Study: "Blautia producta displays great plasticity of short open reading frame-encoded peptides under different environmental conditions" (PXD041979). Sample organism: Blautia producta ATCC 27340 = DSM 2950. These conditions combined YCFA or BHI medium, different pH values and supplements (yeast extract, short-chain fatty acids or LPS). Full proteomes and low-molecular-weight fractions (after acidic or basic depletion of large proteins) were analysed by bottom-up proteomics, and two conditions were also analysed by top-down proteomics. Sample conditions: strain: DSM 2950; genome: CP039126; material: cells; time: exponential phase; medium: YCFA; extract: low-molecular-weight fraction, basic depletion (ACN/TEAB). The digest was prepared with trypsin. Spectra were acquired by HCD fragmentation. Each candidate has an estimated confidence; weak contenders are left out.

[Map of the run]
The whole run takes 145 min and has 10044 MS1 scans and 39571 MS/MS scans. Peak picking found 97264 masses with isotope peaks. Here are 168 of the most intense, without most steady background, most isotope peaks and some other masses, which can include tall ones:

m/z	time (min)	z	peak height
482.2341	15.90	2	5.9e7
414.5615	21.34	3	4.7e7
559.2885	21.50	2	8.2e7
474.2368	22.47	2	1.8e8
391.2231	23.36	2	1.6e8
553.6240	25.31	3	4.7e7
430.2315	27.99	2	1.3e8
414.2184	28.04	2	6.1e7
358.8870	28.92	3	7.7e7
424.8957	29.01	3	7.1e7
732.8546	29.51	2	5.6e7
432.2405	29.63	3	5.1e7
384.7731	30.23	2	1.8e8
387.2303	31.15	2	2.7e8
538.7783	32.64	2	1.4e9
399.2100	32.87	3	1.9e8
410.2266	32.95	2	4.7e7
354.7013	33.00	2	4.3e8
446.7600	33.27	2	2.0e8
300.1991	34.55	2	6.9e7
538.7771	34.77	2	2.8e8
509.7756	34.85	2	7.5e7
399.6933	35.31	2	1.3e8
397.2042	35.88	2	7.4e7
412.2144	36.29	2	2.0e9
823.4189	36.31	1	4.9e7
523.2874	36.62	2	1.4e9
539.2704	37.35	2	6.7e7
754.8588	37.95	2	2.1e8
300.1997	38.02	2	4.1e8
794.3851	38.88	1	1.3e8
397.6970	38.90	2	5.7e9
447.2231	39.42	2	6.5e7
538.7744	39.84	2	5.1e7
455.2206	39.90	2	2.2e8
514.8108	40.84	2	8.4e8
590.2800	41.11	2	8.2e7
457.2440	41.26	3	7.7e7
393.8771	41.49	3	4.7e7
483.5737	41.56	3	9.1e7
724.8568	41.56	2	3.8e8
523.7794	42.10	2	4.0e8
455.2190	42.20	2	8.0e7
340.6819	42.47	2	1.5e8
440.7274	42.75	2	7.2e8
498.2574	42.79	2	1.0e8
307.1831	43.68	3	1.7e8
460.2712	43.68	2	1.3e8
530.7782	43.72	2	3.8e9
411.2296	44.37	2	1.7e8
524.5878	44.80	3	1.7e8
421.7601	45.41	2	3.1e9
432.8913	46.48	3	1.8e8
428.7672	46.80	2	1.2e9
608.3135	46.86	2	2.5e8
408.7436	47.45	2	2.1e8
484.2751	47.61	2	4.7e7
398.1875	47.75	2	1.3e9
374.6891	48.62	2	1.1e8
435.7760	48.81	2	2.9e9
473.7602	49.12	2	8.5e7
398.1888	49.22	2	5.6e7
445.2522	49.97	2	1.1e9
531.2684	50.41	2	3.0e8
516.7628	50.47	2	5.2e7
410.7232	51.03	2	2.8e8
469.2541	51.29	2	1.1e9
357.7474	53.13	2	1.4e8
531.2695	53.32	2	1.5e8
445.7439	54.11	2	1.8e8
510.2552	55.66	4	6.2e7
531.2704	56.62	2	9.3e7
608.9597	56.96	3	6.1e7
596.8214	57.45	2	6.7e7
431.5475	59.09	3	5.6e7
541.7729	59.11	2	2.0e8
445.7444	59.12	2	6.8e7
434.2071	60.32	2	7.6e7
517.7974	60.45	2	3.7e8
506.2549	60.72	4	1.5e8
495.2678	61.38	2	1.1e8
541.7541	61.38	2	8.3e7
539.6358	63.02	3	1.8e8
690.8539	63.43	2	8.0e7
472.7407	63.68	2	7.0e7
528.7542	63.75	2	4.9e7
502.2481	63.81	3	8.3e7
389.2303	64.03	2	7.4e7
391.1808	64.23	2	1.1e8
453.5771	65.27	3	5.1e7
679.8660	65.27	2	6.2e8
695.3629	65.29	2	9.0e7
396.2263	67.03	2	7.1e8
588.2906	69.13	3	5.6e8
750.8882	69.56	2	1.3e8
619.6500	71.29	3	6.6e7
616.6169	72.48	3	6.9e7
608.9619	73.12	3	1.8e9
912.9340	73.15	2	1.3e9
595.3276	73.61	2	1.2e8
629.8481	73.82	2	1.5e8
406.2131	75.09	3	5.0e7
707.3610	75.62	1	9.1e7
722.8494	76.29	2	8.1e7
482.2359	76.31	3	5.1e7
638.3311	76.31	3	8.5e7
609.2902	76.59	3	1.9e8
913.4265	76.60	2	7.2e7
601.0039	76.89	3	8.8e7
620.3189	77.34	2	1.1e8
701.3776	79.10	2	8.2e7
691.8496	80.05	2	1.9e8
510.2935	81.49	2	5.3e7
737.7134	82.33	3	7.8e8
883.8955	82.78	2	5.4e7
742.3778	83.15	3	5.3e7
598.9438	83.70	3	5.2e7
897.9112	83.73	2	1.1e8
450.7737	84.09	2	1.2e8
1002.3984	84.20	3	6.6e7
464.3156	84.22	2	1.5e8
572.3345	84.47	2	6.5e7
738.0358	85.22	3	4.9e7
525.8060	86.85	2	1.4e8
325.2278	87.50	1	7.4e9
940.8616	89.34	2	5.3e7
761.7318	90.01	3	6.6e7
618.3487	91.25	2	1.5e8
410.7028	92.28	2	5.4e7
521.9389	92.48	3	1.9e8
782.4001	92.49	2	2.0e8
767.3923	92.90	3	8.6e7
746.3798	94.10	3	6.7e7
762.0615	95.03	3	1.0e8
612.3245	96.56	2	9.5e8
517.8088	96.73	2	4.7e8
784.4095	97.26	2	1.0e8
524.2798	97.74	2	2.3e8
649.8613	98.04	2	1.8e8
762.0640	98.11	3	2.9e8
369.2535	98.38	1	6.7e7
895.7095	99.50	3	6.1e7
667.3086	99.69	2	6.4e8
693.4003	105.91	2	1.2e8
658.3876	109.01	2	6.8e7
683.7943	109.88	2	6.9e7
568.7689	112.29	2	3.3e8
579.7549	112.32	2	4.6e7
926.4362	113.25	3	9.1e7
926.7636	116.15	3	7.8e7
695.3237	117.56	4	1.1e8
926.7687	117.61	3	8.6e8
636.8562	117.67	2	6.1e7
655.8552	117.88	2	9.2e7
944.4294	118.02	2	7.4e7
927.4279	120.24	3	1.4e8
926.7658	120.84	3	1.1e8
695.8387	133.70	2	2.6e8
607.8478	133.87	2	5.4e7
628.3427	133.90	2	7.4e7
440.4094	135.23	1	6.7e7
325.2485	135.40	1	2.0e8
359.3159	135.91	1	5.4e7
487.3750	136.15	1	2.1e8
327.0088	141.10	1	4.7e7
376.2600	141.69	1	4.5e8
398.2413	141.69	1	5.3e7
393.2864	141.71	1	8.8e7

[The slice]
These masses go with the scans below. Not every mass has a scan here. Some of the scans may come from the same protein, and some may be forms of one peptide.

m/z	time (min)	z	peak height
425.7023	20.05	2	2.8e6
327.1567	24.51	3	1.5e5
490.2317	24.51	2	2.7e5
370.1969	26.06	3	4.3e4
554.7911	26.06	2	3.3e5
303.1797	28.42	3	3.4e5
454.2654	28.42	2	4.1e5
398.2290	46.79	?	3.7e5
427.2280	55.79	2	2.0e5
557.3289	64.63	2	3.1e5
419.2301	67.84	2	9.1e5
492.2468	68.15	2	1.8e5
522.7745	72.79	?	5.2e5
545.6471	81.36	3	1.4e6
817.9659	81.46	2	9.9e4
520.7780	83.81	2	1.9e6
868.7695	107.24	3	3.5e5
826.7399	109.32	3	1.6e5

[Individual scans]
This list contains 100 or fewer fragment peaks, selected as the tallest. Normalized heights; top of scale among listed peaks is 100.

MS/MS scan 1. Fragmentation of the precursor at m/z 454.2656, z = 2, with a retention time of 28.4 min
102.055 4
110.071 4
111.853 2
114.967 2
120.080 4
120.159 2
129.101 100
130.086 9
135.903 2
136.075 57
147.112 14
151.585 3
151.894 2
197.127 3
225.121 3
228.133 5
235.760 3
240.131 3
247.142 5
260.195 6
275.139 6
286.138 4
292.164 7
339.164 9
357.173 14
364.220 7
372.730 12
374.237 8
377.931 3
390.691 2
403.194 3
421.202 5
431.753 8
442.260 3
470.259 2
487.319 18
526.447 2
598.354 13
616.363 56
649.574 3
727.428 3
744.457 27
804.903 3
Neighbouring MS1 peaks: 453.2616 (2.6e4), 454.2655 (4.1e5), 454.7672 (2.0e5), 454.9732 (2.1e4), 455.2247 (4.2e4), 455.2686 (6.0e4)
Identified fragments:
147.112: y1+ +K
260.195: y2+ +L
374.237: y3+ +N
487.319: y4+ +L
616.363: y5+ +E
744.457: y6+ +K
372.730: y6++
292.164: b2+ +YK
421.202: b3+ +E
129.101: y1-H2O+
130.086: y1-NH3+
598.354: y5-H2O+
727.428: y6-NH3+
364.220: y6-NH3++
275.139: b2-NH3+
403.194: b3-H2O+
228.133: int(LN)
339.164: int(ELN-H2O)
357.173: int(ELN)
470.259: int(ELNL)
102.055: Imm-E
136.075: Imm-Y
Sequences that fit:
#1 YKELNLK, confident
Protein: Arsenate reductase family protein (GXM18_05625, A0ABX6J873)

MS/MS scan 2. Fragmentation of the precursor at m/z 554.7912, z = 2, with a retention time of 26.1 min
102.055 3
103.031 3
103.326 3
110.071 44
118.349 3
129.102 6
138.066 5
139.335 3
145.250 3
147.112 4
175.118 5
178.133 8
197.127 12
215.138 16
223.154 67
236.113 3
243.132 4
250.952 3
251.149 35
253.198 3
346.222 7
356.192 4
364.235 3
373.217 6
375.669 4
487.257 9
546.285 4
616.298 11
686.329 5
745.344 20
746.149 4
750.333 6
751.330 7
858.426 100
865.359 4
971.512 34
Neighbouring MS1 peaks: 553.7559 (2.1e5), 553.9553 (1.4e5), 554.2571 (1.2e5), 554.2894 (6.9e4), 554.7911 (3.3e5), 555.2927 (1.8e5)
Identified fragments:
175.118: y1+ +R
373.217: y3+ +PT
487.257: y4+ +N
616.298: y5+ +E
745.344: y6+ +E
858.426: y7+ +I
971.512: y8+ +I
251.149: b2+ +HI
364.235: b3+ +I
356.192: y3-NH3+
346.222: b3-H2O+
223.154: a2+
215.138: int(IE-CO)
243.132: int(IE)
102.055: Imm-E
110.071: Imm-H
Sequences that fit:
#1 HIIEENPTR, confident
Protein: Arsenate reductase family protein (GXM18_05625, A0ABX6J873)

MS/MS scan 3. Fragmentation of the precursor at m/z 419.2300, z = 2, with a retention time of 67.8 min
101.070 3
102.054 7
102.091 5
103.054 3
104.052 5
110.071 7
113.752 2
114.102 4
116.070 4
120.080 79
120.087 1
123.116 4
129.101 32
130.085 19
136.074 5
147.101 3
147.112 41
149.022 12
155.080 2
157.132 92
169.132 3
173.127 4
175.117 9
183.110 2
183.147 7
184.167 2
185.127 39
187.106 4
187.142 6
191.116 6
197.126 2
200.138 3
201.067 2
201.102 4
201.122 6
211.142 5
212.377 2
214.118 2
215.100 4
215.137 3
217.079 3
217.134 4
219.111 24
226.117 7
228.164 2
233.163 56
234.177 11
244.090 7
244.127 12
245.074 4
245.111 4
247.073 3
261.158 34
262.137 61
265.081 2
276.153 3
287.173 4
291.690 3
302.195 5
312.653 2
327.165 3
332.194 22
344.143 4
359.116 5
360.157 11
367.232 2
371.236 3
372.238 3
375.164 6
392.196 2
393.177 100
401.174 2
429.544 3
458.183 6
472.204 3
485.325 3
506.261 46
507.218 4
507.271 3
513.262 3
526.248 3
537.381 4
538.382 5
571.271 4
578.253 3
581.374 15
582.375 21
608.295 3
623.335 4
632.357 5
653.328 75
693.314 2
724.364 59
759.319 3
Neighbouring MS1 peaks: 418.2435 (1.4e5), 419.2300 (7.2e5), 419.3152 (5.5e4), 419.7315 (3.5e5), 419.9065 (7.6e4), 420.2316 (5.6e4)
Identified fragments:
147.112: y1+ +K
262.137: y2+ +D
393.177: y3+ +M
506.261: y4+ +I
653.328: y5+ +F
327.165: y5++
724.364: y6+ +A
185.127: b2+ +LA
332.194: b3+ +F
129.101: y1-H2O+
130.085: y1-NH3+
244.127: y2-H2O+
245.111: y2-NH3+
375.164: y3-H2O+
157.132: a2+
191.116: int(AF-CO)
219.111: int(AF)
233.163: int(FI-CO)
247.073: int(MD)
261.158: int(FI)
360.157: int(IMD)
392.196: int(FIM)
104.052: Imm-M
120.080: Imm-F
Sequences that fit:
#1 LAFIMDK, confident
Protein: Phosphoribosylformylglycinamidine cyclo-ligase (purM, A0ABX6J974)

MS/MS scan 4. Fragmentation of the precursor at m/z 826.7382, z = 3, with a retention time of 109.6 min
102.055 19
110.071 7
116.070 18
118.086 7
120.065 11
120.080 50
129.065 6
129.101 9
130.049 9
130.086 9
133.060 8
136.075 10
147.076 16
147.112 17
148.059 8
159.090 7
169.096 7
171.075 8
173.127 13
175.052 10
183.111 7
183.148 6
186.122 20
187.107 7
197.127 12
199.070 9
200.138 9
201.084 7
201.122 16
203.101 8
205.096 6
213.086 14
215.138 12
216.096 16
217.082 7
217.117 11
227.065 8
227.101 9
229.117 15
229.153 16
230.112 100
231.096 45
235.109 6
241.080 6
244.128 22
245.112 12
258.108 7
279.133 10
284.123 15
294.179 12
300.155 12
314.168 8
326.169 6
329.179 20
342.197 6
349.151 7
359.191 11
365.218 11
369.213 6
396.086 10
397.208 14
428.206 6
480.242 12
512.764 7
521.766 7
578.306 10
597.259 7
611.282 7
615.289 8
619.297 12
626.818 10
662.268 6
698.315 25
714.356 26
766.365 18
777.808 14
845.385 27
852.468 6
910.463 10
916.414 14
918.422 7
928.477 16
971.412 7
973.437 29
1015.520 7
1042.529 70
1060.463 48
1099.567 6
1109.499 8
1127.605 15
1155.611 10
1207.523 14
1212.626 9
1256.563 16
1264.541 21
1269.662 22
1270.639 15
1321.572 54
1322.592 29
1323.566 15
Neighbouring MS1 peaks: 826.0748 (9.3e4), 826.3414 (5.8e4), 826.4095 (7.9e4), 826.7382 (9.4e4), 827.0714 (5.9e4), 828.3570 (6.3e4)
Identified fragments:
147.112: y1+ +K
294.179: y2+ +F
365.218: y3+ +A
183.111: y3++
480.242: y4+ +D
611.282: y5+ +M
698.315: y6+ +S
845.385: y7+ +F
916.414: y8+ +A
973.437: y9+ +G
1060.463: y10+ +S
1207.523: y11+ +F
1264.541: y12+ +G
1321.572: y13+ +G
615.289: b5+
714.356: b6+ +V
928.477: b8+ +LT
1042.529: b9+ +N
521.766: b9++
1155.611: b10+ +I
578.306: b10++
1212.626: b11+ +G
1269.662: b12+ +G
129.101: y1-H2O+
130.086: y1-NH3+
235.109: b4-NH3++
910.463: b8-H2O+
512.764: b9-H2O++
626.818: b12-NH3++
205.096: a2+
216.096: int(SGA)
326.169: int(PEV)
329.179: int(LTN)
342.197: int(EVL)
349.151: int(GGFS)
102.055: Imm-E
120.080: Imm-F
Sequences that fit:
#1 TMRPEVLTNIGGFSGAFSMDAFK via the M+2 peak, confident
Protein: Phosphoribosylformylglycinamidine cyclo-ligase (purM, A0ABX6J974)

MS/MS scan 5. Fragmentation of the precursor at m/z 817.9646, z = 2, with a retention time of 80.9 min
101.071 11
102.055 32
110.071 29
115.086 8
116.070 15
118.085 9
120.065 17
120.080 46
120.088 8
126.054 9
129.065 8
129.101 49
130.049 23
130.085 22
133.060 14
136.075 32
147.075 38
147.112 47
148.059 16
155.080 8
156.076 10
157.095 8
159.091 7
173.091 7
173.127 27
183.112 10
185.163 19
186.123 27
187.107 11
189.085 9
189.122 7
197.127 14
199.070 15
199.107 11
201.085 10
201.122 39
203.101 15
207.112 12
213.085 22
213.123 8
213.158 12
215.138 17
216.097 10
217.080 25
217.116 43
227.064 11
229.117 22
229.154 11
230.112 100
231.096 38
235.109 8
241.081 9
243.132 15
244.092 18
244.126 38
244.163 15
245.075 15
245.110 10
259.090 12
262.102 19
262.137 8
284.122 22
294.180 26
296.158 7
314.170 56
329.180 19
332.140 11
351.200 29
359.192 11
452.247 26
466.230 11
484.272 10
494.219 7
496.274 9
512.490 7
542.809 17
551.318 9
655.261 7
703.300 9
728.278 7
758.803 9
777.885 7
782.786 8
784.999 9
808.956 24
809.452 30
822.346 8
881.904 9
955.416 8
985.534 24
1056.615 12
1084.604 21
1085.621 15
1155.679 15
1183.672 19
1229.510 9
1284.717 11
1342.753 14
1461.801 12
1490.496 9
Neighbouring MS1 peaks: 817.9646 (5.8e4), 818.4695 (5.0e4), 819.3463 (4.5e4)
Identified fragments:
147.112: y1+ +K
294.180: y2+ +F
351.200: y3+ +G
452.247: y4+ +T
551.318: y5+ +V
985.534: b9+
1084.604: b10+ +V
542.809: b10++
1183.672: b11+ +V
1284.717: b12+ +T
129.101: y1-H2O+
130.085: y1-NH3+
1461.801: y14-NH3+
484.272: b9-H2O++
1056.615: a10+
1155.679: a11+
808.956: precursor-H2O++
809.452: precursor-NH3++
102.055: Imm-E
120.080: Imm-F
Sequences that fit:
#1 RPVLVGESFVVTGFK, probable
Protein: Arsenate reductase family protein (GXM18_05625, A0ABX6J873)

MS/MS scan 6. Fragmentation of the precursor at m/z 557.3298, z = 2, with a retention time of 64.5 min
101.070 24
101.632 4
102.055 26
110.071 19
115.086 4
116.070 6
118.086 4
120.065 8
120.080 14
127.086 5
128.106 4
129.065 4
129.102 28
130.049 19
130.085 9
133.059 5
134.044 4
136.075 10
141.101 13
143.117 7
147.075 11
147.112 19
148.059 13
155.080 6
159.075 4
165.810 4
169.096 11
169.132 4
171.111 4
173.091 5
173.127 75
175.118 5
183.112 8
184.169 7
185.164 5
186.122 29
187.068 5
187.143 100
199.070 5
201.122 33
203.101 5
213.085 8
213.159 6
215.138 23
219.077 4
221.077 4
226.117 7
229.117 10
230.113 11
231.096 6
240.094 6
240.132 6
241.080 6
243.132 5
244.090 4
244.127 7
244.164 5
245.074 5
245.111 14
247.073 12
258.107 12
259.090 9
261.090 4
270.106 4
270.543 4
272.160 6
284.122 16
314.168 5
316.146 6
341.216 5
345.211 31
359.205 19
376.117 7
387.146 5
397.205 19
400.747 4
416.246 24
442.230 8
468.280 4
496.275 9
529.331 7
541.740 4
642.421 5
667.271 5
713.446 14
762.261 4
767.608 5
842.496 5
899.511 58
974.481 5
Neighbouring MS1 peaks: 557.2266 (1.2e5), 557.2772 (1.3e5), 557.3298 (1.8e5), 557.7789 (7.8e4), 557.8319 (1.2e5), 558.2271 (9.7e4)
Identified fragments:
147.112: y1+ +K
345.211: y3+ +PT
416.246: y4+ +A
529.331: y5+ +I
642.421: y6+ +L
713.446: y7+ +A
842.496: y8+ +E
899.511: y9+ +G
215.138: b2+ +TL
272.160: b3+ +G
129.102: y1-H2O+
130.085: y1-NH3+
187.143: a2+
244.164: a3+
240.094: int(GEA-H2O)
258.107: int(GEA)
314.168: int(EAL)
102.055: Imm-E
Sequences that fit:
#1 TLGEALIAPTK, confident
Protein: Phosphoribosylformylglycinamidine cyclo-ligase (purM, A0ABX6J974)

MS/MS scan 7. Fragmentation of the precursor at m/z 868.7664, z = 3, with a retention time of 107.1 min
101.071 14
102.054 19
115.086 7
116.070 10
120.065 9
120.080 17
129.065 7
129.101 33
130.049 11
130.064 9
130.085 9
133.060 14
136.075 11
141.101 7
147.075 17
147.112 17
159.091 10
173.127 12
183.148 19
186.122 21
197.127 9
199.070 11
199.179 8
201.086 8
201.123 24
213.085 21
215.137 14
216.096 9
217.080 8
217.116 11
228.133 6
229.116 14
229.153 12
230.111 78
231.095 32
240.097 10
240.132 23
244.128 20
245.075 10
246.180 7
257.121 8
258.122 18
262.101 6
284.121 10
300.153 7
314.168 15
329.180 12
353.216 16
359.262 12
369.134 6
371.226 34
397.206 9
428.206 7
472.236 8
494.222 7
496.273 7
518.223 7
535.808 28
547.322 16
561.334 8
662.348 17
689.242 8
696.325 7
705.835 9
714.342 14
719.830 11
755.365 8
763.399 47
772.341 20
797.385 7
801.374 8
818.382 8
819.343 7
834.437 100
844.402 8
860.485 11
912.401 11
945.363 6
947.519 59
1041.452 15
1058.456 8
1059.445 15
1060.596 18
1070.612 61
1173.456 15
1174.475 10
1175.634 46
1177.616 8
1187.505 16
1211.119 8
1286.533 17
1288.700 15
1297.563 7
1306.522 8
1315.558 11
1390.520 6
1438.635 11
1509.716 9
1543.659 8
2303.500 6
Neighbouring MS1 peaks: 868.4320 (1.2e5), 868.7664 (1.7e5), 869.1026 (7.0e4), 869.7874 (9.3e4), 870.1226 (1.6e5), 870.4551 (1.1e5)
Identified fragments:
147.112: y1+ +K
246.180: y2+ +V
359.262: y3+ +L
547.322: y5+ +GM
662.348: y6+ +D
763.399: y7+ +T
834.437: y8+ +A
947.519: y9+ +L
1060.596: y10+ +L
1175.634: y11+ +D
1288.700: y12+ +L
371.226: b3+ +EKL
714.342: b6+ +PDM
801.374: b7+ +S
1059.445: b9+ +EE
1187.505: b10+ +Q
1315.558: b11+ +Q
1543.659: b13+ +LD
772.341: b13++
129.101: y1-H2O+
130.085: y1-NH3+
229.153: y2-NH3+
240.132: b2-H2O+
353.216: b3-H2O+
696.325: b6-H2O+
912.401: b8-H2O+
1041.452: b9-H2O+
1297.563: b11-H2O+
705.835: b12-H2O++
102.054: a1+
689.242: int(PDMSEE)
101.071: Imm-Q
Sequences that fit:
#1 EKLPDMSEEQQLDLLATDGMLVK via the M+1 peak, confident
Protein: Arsenate reductase family protein (GXM18_05625, A0ABX6J873)

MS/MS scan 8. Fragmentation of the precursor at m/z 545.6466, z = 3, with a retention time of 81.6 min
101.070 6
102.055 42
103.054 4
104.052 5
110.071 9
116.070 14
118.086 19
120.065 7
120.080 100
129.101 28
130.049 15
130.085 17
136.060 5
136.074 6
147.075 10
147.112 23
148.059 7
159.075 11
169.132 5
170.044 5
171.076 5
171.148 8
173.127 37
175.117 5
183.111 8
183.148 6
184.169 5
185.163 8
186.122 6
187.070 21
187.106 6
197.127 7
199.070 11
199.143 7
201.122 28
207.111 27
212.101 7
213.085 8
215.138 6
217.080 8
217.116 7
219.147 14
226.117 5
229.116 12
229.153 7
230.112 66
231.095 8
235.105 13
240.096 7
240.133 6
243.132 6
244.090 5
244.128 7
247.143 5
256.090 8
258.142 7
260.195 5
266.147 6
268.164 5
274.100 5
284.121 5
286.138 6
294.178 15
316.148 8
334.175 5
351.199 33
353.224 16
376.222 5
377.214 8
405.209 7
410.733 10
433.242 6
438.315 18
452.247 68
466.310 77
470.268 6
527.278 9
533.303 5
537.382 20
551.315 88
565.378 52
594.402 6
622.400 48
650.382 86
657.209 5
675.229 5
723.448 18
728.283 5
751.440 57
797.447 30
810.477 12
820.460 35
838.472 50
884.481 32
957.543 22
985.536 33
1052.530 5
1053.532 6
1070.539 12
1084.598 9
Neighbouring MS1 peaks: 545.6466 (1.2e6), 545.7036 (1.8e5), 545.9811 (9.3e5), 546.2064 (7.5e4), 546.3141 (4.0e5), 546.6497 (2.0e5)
Same neutral mass as scan 5, in a different charge state. The peaks in common include scan 5's b9+, b10+, y1+, y2+, y3+, y4+ and y5+.
Identified fragments:
147.112: y1+ +K
294.178: y2+ +F
351.199: y3+ +G
452.247: y4+ +T
551.315: y5+ +V
650.382: y6+ +V
797.447: y7+ +F
884.481: y8+ +S
1070.539: y10+ +GE
353.224: b3+ +RPV
466.310: b4+ +L
565.378: b5+ +V
622.400: b6+ +G
751.440: b7+ +E
376.222: b7++
838.472: b8+ +S
985.536: b9+ +F
1084.598: b10+ +V
129.101: y1-H2O+
130.085: y1-NH3+
334.175: y3-NH3+
533.303: y5-H2O+
1052.530: y10-H2O+
820.460: b8-H2O+
410.733: b8-H2O++
438.315: a4+
537.382: a5+
594.402: a6+
723.448: a7+
810.477: a8+
957.543: a9+
159.075: int(TG)
169.132: int(PV-CO)
171.148: int(VV-CO)
173.127: int(VT-CO)
183.111: int(VT-H2O)
187.070: int(GE)
197.127: int(PV)
199.070: int(ES-H2O)
199.143: int(VV)
201.122: int(VT)
207.111: int(SF-CO)
217.080: int(ES)
219.147: int(FV-CO)
235.105: int(SF)
240.133: int(VTG-H2O)
247.143: int(FV)
256.090: int(GES-H2O)
258.142: int(VTG)
274.100: int(GES)
286.138: int(VGE)
405.209: int(VTGF)
433.242: int(SFVV)
102.055: Imm-E
120.080: Imm-F
1053.532: y10-H2O+ M+1
Sequences that fit:
#1 RPVLVGESFVVTGFK, confident
Protein: Arsenate reductase family protein (GXM18_05625, A0ABX6J873)

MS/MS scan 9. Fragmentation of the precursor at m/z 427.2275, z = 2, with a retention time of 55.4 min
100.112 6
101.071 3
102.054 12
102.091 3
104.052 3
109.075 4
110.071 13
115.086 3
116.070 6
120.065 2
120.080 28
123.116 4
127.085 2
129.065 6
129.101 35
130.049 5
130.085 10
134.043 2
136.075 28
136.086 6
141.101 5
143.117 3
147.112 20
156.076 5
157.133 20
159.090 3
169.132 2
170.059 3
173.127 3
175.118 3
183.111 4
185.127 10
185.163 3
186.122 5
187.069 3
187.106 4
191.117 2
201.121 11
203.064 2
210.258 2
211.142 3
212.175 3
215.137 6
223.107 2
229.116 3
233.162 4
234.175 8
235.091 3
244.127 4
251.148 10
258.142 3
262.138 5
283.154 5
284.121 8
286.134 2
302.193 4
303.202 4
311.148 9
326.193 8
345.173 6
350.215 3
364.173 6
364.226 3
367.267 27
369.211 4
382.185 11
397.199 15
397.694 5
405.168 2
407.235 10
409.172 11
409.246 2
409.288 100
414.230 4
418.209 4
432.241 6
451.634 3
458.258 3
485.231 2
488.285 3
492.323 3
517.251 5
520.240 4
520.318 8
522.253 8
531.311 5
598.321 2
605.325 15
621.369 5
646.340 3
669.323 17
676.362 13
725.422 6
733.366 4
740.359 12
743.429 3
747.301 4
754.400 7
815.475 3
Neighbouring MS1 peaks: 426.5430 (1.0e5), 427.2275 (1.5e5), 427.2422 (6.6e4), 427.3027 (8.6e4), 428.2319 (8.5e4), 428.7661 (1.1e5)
Compared with scan 3, this peptide measures about 16.00 Da heavier. Shared peaks include that scan's b2+, y1+ and y2+. Moved by the same mass: that scan's y3+ to 409.172, y4+ to 522.253, y5+ to 669.323, y6+ to 740.359.
Identified fragments:
147.112: y1+ +K
262.138: y2+ +D
409.172: y3+ +M(ox)
522.253: y4+ +I
669.323: y5+ +F
740.359: y6+ +A
185.127: b2+ +LA
129.101: y1-H2O+
130.085: y1-NH3+
244.127: y2-H2O+
345.173: y3-CH4SO+
458.258: y4-CH4SO+
605.325: y5-CH4SO+
676.362: y6-CH4SO+
157.133: a2+
104.052: Imm-M
120.080: Imm-F
Sequences that fit:
#1 LAFIM(ox)DK, confident
Protein: Phosphoribosylformylglycinamidine cyclo-ligase (purM, A0ABX6J974)

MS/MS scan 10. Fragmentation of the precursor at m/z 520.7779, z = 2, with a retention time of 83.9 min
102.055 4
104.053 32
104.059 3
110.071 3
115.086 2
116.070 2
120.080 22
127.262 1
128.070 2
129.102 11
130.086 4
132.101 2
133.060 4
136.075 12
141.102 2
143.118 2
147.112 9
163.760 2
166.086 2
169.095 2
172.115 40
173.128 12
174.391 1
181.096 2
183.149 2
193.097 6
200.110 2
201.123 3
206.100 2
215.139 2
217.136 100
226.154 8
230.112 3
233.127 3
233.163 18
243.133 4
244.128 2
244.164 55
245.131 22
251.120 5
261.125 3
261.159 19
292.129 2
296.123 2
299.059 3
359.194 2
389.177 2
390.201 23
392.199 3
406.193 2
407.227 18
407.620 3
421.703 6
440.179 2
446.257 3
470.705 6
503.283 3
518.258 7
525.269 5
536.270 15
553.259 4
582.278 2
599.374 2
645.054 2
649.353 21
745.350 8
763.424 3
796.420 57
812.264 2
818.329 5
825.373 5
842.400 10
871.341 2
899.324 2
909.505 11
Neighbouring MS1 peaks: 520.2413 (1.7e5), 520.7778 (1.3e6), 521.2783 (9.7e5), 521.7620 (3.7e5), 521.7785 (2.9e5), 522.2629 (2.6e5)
Identified fragments:
147.112: y1+ +K
244.164: y2+ +P
407.227: y3+ +Y
536.270: y4+ +E
649.353: y5+ +I
796.420: y6+ +F
909.505: y7+ +L
245.131: b2+ +ML
392.199: b3+ +F
129.102: y1-H2O+
130.086: y1-NH3+
226.154: y2-H2O+
390.201: y3-NH3+
518.258: y4-H2O+
217.136: a2+
215.139: int(IE-CO)
233.163: int(LF-CO)
243.133: int(IE)
261.159: int(LF)
406.193: int(IEY)
503.283: int(LFIE)
553.259: int(FIEY)
102.055: Imm-E
104.053: Imm-M
120.080: Imm-F
136.075: Imm-Y
Sequences that fit:
#1 MLFIEYPK, confident
Protein: Arsenate reductase family protein (GXM18_05625, A0ABX6J873)

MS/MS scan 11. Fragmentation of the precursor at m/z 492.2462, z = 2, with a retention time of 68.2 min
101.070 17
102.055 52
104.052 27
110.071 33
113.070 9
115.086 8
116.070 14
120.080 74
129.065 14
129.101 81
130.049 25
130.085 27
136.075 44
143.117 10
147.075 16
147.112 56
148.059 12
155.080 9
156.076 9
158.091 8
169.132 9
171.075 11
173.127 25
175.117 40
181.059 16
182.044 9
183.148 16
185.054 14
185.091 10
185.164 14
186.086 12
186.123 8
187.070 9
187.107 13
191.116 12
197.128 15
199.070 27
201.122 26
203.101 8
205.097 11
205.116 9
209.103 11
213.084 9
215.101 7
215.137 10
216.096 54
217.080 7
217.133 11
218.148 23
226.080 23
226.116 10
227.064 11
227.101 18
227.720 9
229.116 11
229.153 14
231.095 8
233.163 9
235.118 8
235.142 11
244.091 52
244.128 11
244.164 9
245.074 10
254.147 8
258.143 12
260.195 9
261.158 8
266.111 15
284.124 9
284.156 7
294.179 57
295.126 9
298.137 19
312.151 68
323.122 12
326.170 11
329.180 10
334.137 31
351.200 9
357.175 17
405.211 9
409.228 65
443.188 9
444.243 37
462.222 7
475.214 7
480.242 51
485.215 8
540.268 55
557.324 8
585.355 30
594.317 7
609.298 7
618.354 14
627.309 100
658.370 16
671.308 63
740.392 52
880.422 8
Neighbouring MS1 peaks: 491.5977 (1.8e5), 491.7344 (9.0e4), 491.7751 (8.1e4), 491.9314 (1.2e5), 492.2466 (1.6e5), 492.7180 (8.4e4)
Identified fragments:
147.112: y1+ +K
294.179: y2+ +F
480.242: y4+ +GE
627.309: y5+ +F
740.392: y6+ +I
244.091: b2+ +NE
357.175: b3+ +I
129.101: y1-H2O+
130.085: y1-NH3+
405.211: y3-H2O+
609.298: y5-H2O+
226.080: b2-H2O+
227.064: b2-NH3+
216.096: a2+
329.180: a3+
334.137: int(FGE)
102.055: Imm-E
120.080: Imm-F
Sequences that fit:
#1 NEIFGEFK, probable
Protein: Redoxin family protein (GXM18_22375, A0ABX6JL38)

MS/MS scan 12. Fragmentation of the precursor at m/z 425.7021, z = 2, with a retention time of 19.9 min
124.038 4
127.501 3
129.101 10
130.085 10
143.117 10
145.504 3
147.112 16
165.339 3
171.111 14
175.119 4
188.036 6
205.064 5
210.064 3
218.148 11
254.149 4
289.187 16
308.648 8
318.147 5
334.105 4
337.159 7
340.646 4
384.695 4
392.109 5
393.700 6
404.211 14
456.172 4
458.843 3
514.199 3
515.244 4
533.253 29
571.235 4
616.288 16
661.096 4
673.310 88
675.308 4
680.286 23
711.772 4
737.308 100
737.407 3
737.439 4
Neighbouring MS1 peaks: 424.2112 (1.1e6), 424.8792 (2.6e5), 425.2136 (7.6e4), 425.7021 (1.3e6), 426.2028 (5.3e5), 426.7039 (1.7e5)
Identified fragments:
147.112: y1+ +K
218.148: y2+ +A
289.187: y3+ +A
404.211: y4+ +D
533.253: y5+ +E
680.286: y6+ +M(ox)
340.646: y6++
737.308: y7+ +G
171.111: b2+ +LG
318.147: b3+ +M(ox)
129.101: y1-H2O+
130.085: y1-NH3+
515.244: y5-H2O+
616.288: y6-CH4SO+
308.648: y6-CH4SO++
673.310: y7-CH4SO+
254.149: b3-CH4SO+
143.117: a2+
393.700: precursor-CH4SO++
205.064: int(GM(ox))
334.105: int(GM(ox)E)
392.109: int(M(ox)ED)
Sequences that fit:
#1 LGM(ox)EDAAK, confident
Protein: Cobalt transporter (GXM18_01100, A0ABX6J5K9)

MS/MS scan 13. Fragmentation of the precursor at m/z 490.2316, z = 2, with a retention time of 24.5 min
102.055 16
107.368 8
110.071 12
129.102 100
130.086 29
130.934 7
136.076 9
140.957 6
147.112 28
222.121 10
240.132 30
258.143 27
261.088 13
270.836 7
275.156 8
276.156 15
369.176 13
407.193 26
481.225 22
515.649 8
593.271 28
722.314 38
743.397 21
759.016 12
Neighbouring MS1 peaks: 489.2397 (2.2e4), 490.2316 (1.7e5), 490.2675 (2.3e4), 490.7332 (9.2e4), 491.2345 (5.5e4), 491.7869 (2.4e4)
Identified fragments:
147.112: y1+ +K
276.156: y2+ +E
407.193: y3+ +M
593.271: y4+ +W
722.314: y5+ +E
258.143: b2+ +EK
129.102: y1-H2O+
130.086: y1-NH3+
240.132: b2-H2O+
369.176: b3-H2O+
102.055: a1+
481.225: precursor-H2O++
261.088: int(ME)
Sequences that fit:
#1 EKEWMEK, confident
Protein: Arsenate reductase family protein (GXM18_05625, A0ABX6J873)

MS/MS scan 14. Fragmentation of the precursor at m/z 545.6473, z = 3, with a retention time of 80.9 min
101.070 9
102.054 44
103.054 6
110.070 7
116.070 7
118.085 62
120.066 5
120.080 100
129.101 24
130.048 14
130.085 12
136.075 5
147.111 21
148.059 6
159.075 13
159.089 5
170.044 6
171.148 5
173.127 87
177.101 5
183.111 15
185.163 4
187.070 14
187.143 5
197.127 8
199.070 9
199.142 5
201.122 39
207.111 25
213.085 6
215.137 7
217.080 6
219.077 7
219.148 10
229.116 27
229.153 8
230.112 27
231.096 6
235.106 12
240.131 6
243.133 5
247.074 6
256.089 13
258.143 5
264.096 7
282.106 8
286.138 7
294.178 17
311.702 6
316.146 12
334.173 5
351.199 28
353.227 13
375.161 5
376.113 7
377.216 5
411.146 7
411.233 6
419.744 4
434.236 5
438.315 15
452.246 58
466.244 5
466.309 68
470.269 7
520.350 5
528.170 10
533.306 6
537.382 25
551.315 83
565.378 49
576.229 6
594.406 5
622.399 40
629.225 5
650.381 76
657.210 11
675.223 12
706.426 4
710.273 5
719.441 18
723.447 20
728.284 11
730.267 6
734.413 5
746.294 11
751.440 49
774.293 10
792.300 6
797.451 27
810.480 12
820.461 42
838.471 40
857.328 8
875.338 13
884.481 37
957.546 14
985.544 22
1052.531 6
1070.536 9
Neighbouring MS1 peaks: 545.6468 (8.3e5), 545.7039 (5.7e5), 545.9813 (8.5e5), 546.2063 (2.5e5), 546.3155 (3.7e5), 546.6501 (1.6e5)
The same precursor as scan 8. The peaks in common include that scan's y2+, y3+, y4+, y5+, y6+, y7+, y8+ and y10+.
Identified fragments:
147.111: y1+ +K
294.178: y2+ +F
351.199: y3+ +G
452.246: y4+ +T
551.315: y5+ +V
650.381: y6+ +V
797.451: y7+ +F
884.481: y8+ +S
1070.536: y10+ +GE
353.227: b3+ +RPV
466.309: b4+ +L
565.378: b5+ +V
622.399: b6+ +G
311.702: b6++
751.440: b7+ +E
838.471: b8+ +S
985.544: b9+ +F
129.101: y1-H2O+
130.085: y1-NH3+
334.173: y3-NH3+
434.236: y4-H2O+
533.306: y5-H2O+
1052.531: y10-H2O+
734.413: b7-NH3+
820.461: b8-H2O+
438.315: a4+
537.382: a5+
594.406: a6+
723.447: a7+
810.480: a8+
957.546: a9+
159.075: int(TG)
171.148: int(VV-CO)
173.127: int(VT-CO)
183.111: int(VT-H2O)
187.070: int(GE)
197.127: int(PV)
199.070: int(ES-H2O)
199.142: int(VV)
201.122: int(VT)
207.111: int(SF-CO)
217.080: int(ES)
235.106: int(SF)
240.131: int(VTG-H2O)
258.143: int(VTG)
286.138: int(VGE)
102.054: Imm-E
120.080: Imm-F
Sequences that fit:
#1 RPVLVGESFVVTGFK, confident
Protein: Arsenate reductase family protein (GXM18_05625, A0ABX6J873)

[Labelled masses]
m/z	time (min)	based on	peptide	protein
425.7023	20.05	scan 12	LGM(ox)EDAAK	Cobalt transporter (A0ABX6J5K9)
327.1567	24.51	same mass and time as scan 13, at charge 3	EKEWMEK	Arsenate reductase family protein (A0ABX6J873)
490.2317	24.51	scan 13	EKEWMEK	Arsenate reductase family protein (A0ABX6J873)
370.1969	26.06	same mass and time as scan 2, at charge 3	HIIEENPTR	Arsenate reductase family protein (A0ABX6J873)
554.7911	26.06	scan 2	HIIEENPTR	Arsenate reductase family protein (A0ABX6J873)
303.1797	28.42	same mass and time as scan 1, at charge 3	YKELNLK	Arsenate reductase family protein (A0ABX6J873)
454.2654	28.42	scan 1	YKELNLK	Arsenate reductase family protein (A0ABX6J873)
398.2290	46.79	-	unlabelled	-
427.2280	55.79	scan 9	LAFIM(ox)DK	purM
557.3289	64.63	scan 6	TLGEALIAPTK	purM
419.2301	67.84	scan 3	LAFIMDK	purM
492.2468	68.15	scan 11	NEIFGEFK	Redoxin family protein (A0ABX6JL38)
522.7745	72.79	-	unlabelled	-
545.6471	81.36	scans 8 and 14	RPVLVGESFVVTGFK	Arsenate reductase family protein (A0ABX6J873)
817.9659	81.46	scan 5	RPVLVGESFVVTGFK	Arsenate reductase family protein (A0ABX6J873)
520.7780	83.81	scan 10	MLFIEYPK	Arsenate reductase family protein (A0ABX6J873)
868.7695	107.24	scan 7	EKLPDMSEEQQLDLLATDGMLVK via the M+1 peak	Arsenate reductase family protein (A0ABX6J873)
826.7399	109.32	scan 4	TMRPEVLTNIGGFSGAFSMDAFK via the M+2 peak	purM

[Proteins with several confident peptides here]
- Scans 1, 2, 5, 7, 8, 10, 13 and 14: 6 peptides of Arsenate reductase family protein (GXM18_05625, A0ABX6J873). These scans cover residues 1-8, 30-38 and 63-114 of its 117 residues.
- Scans 3, 4, 6 and 9: 3 peptides of Phosphoribosylformylglycinamidine cyclo-ligase (purM, A0ABX6J974). These scans cover residues 27-49, 69-75 and 214-224 of its 341 residues.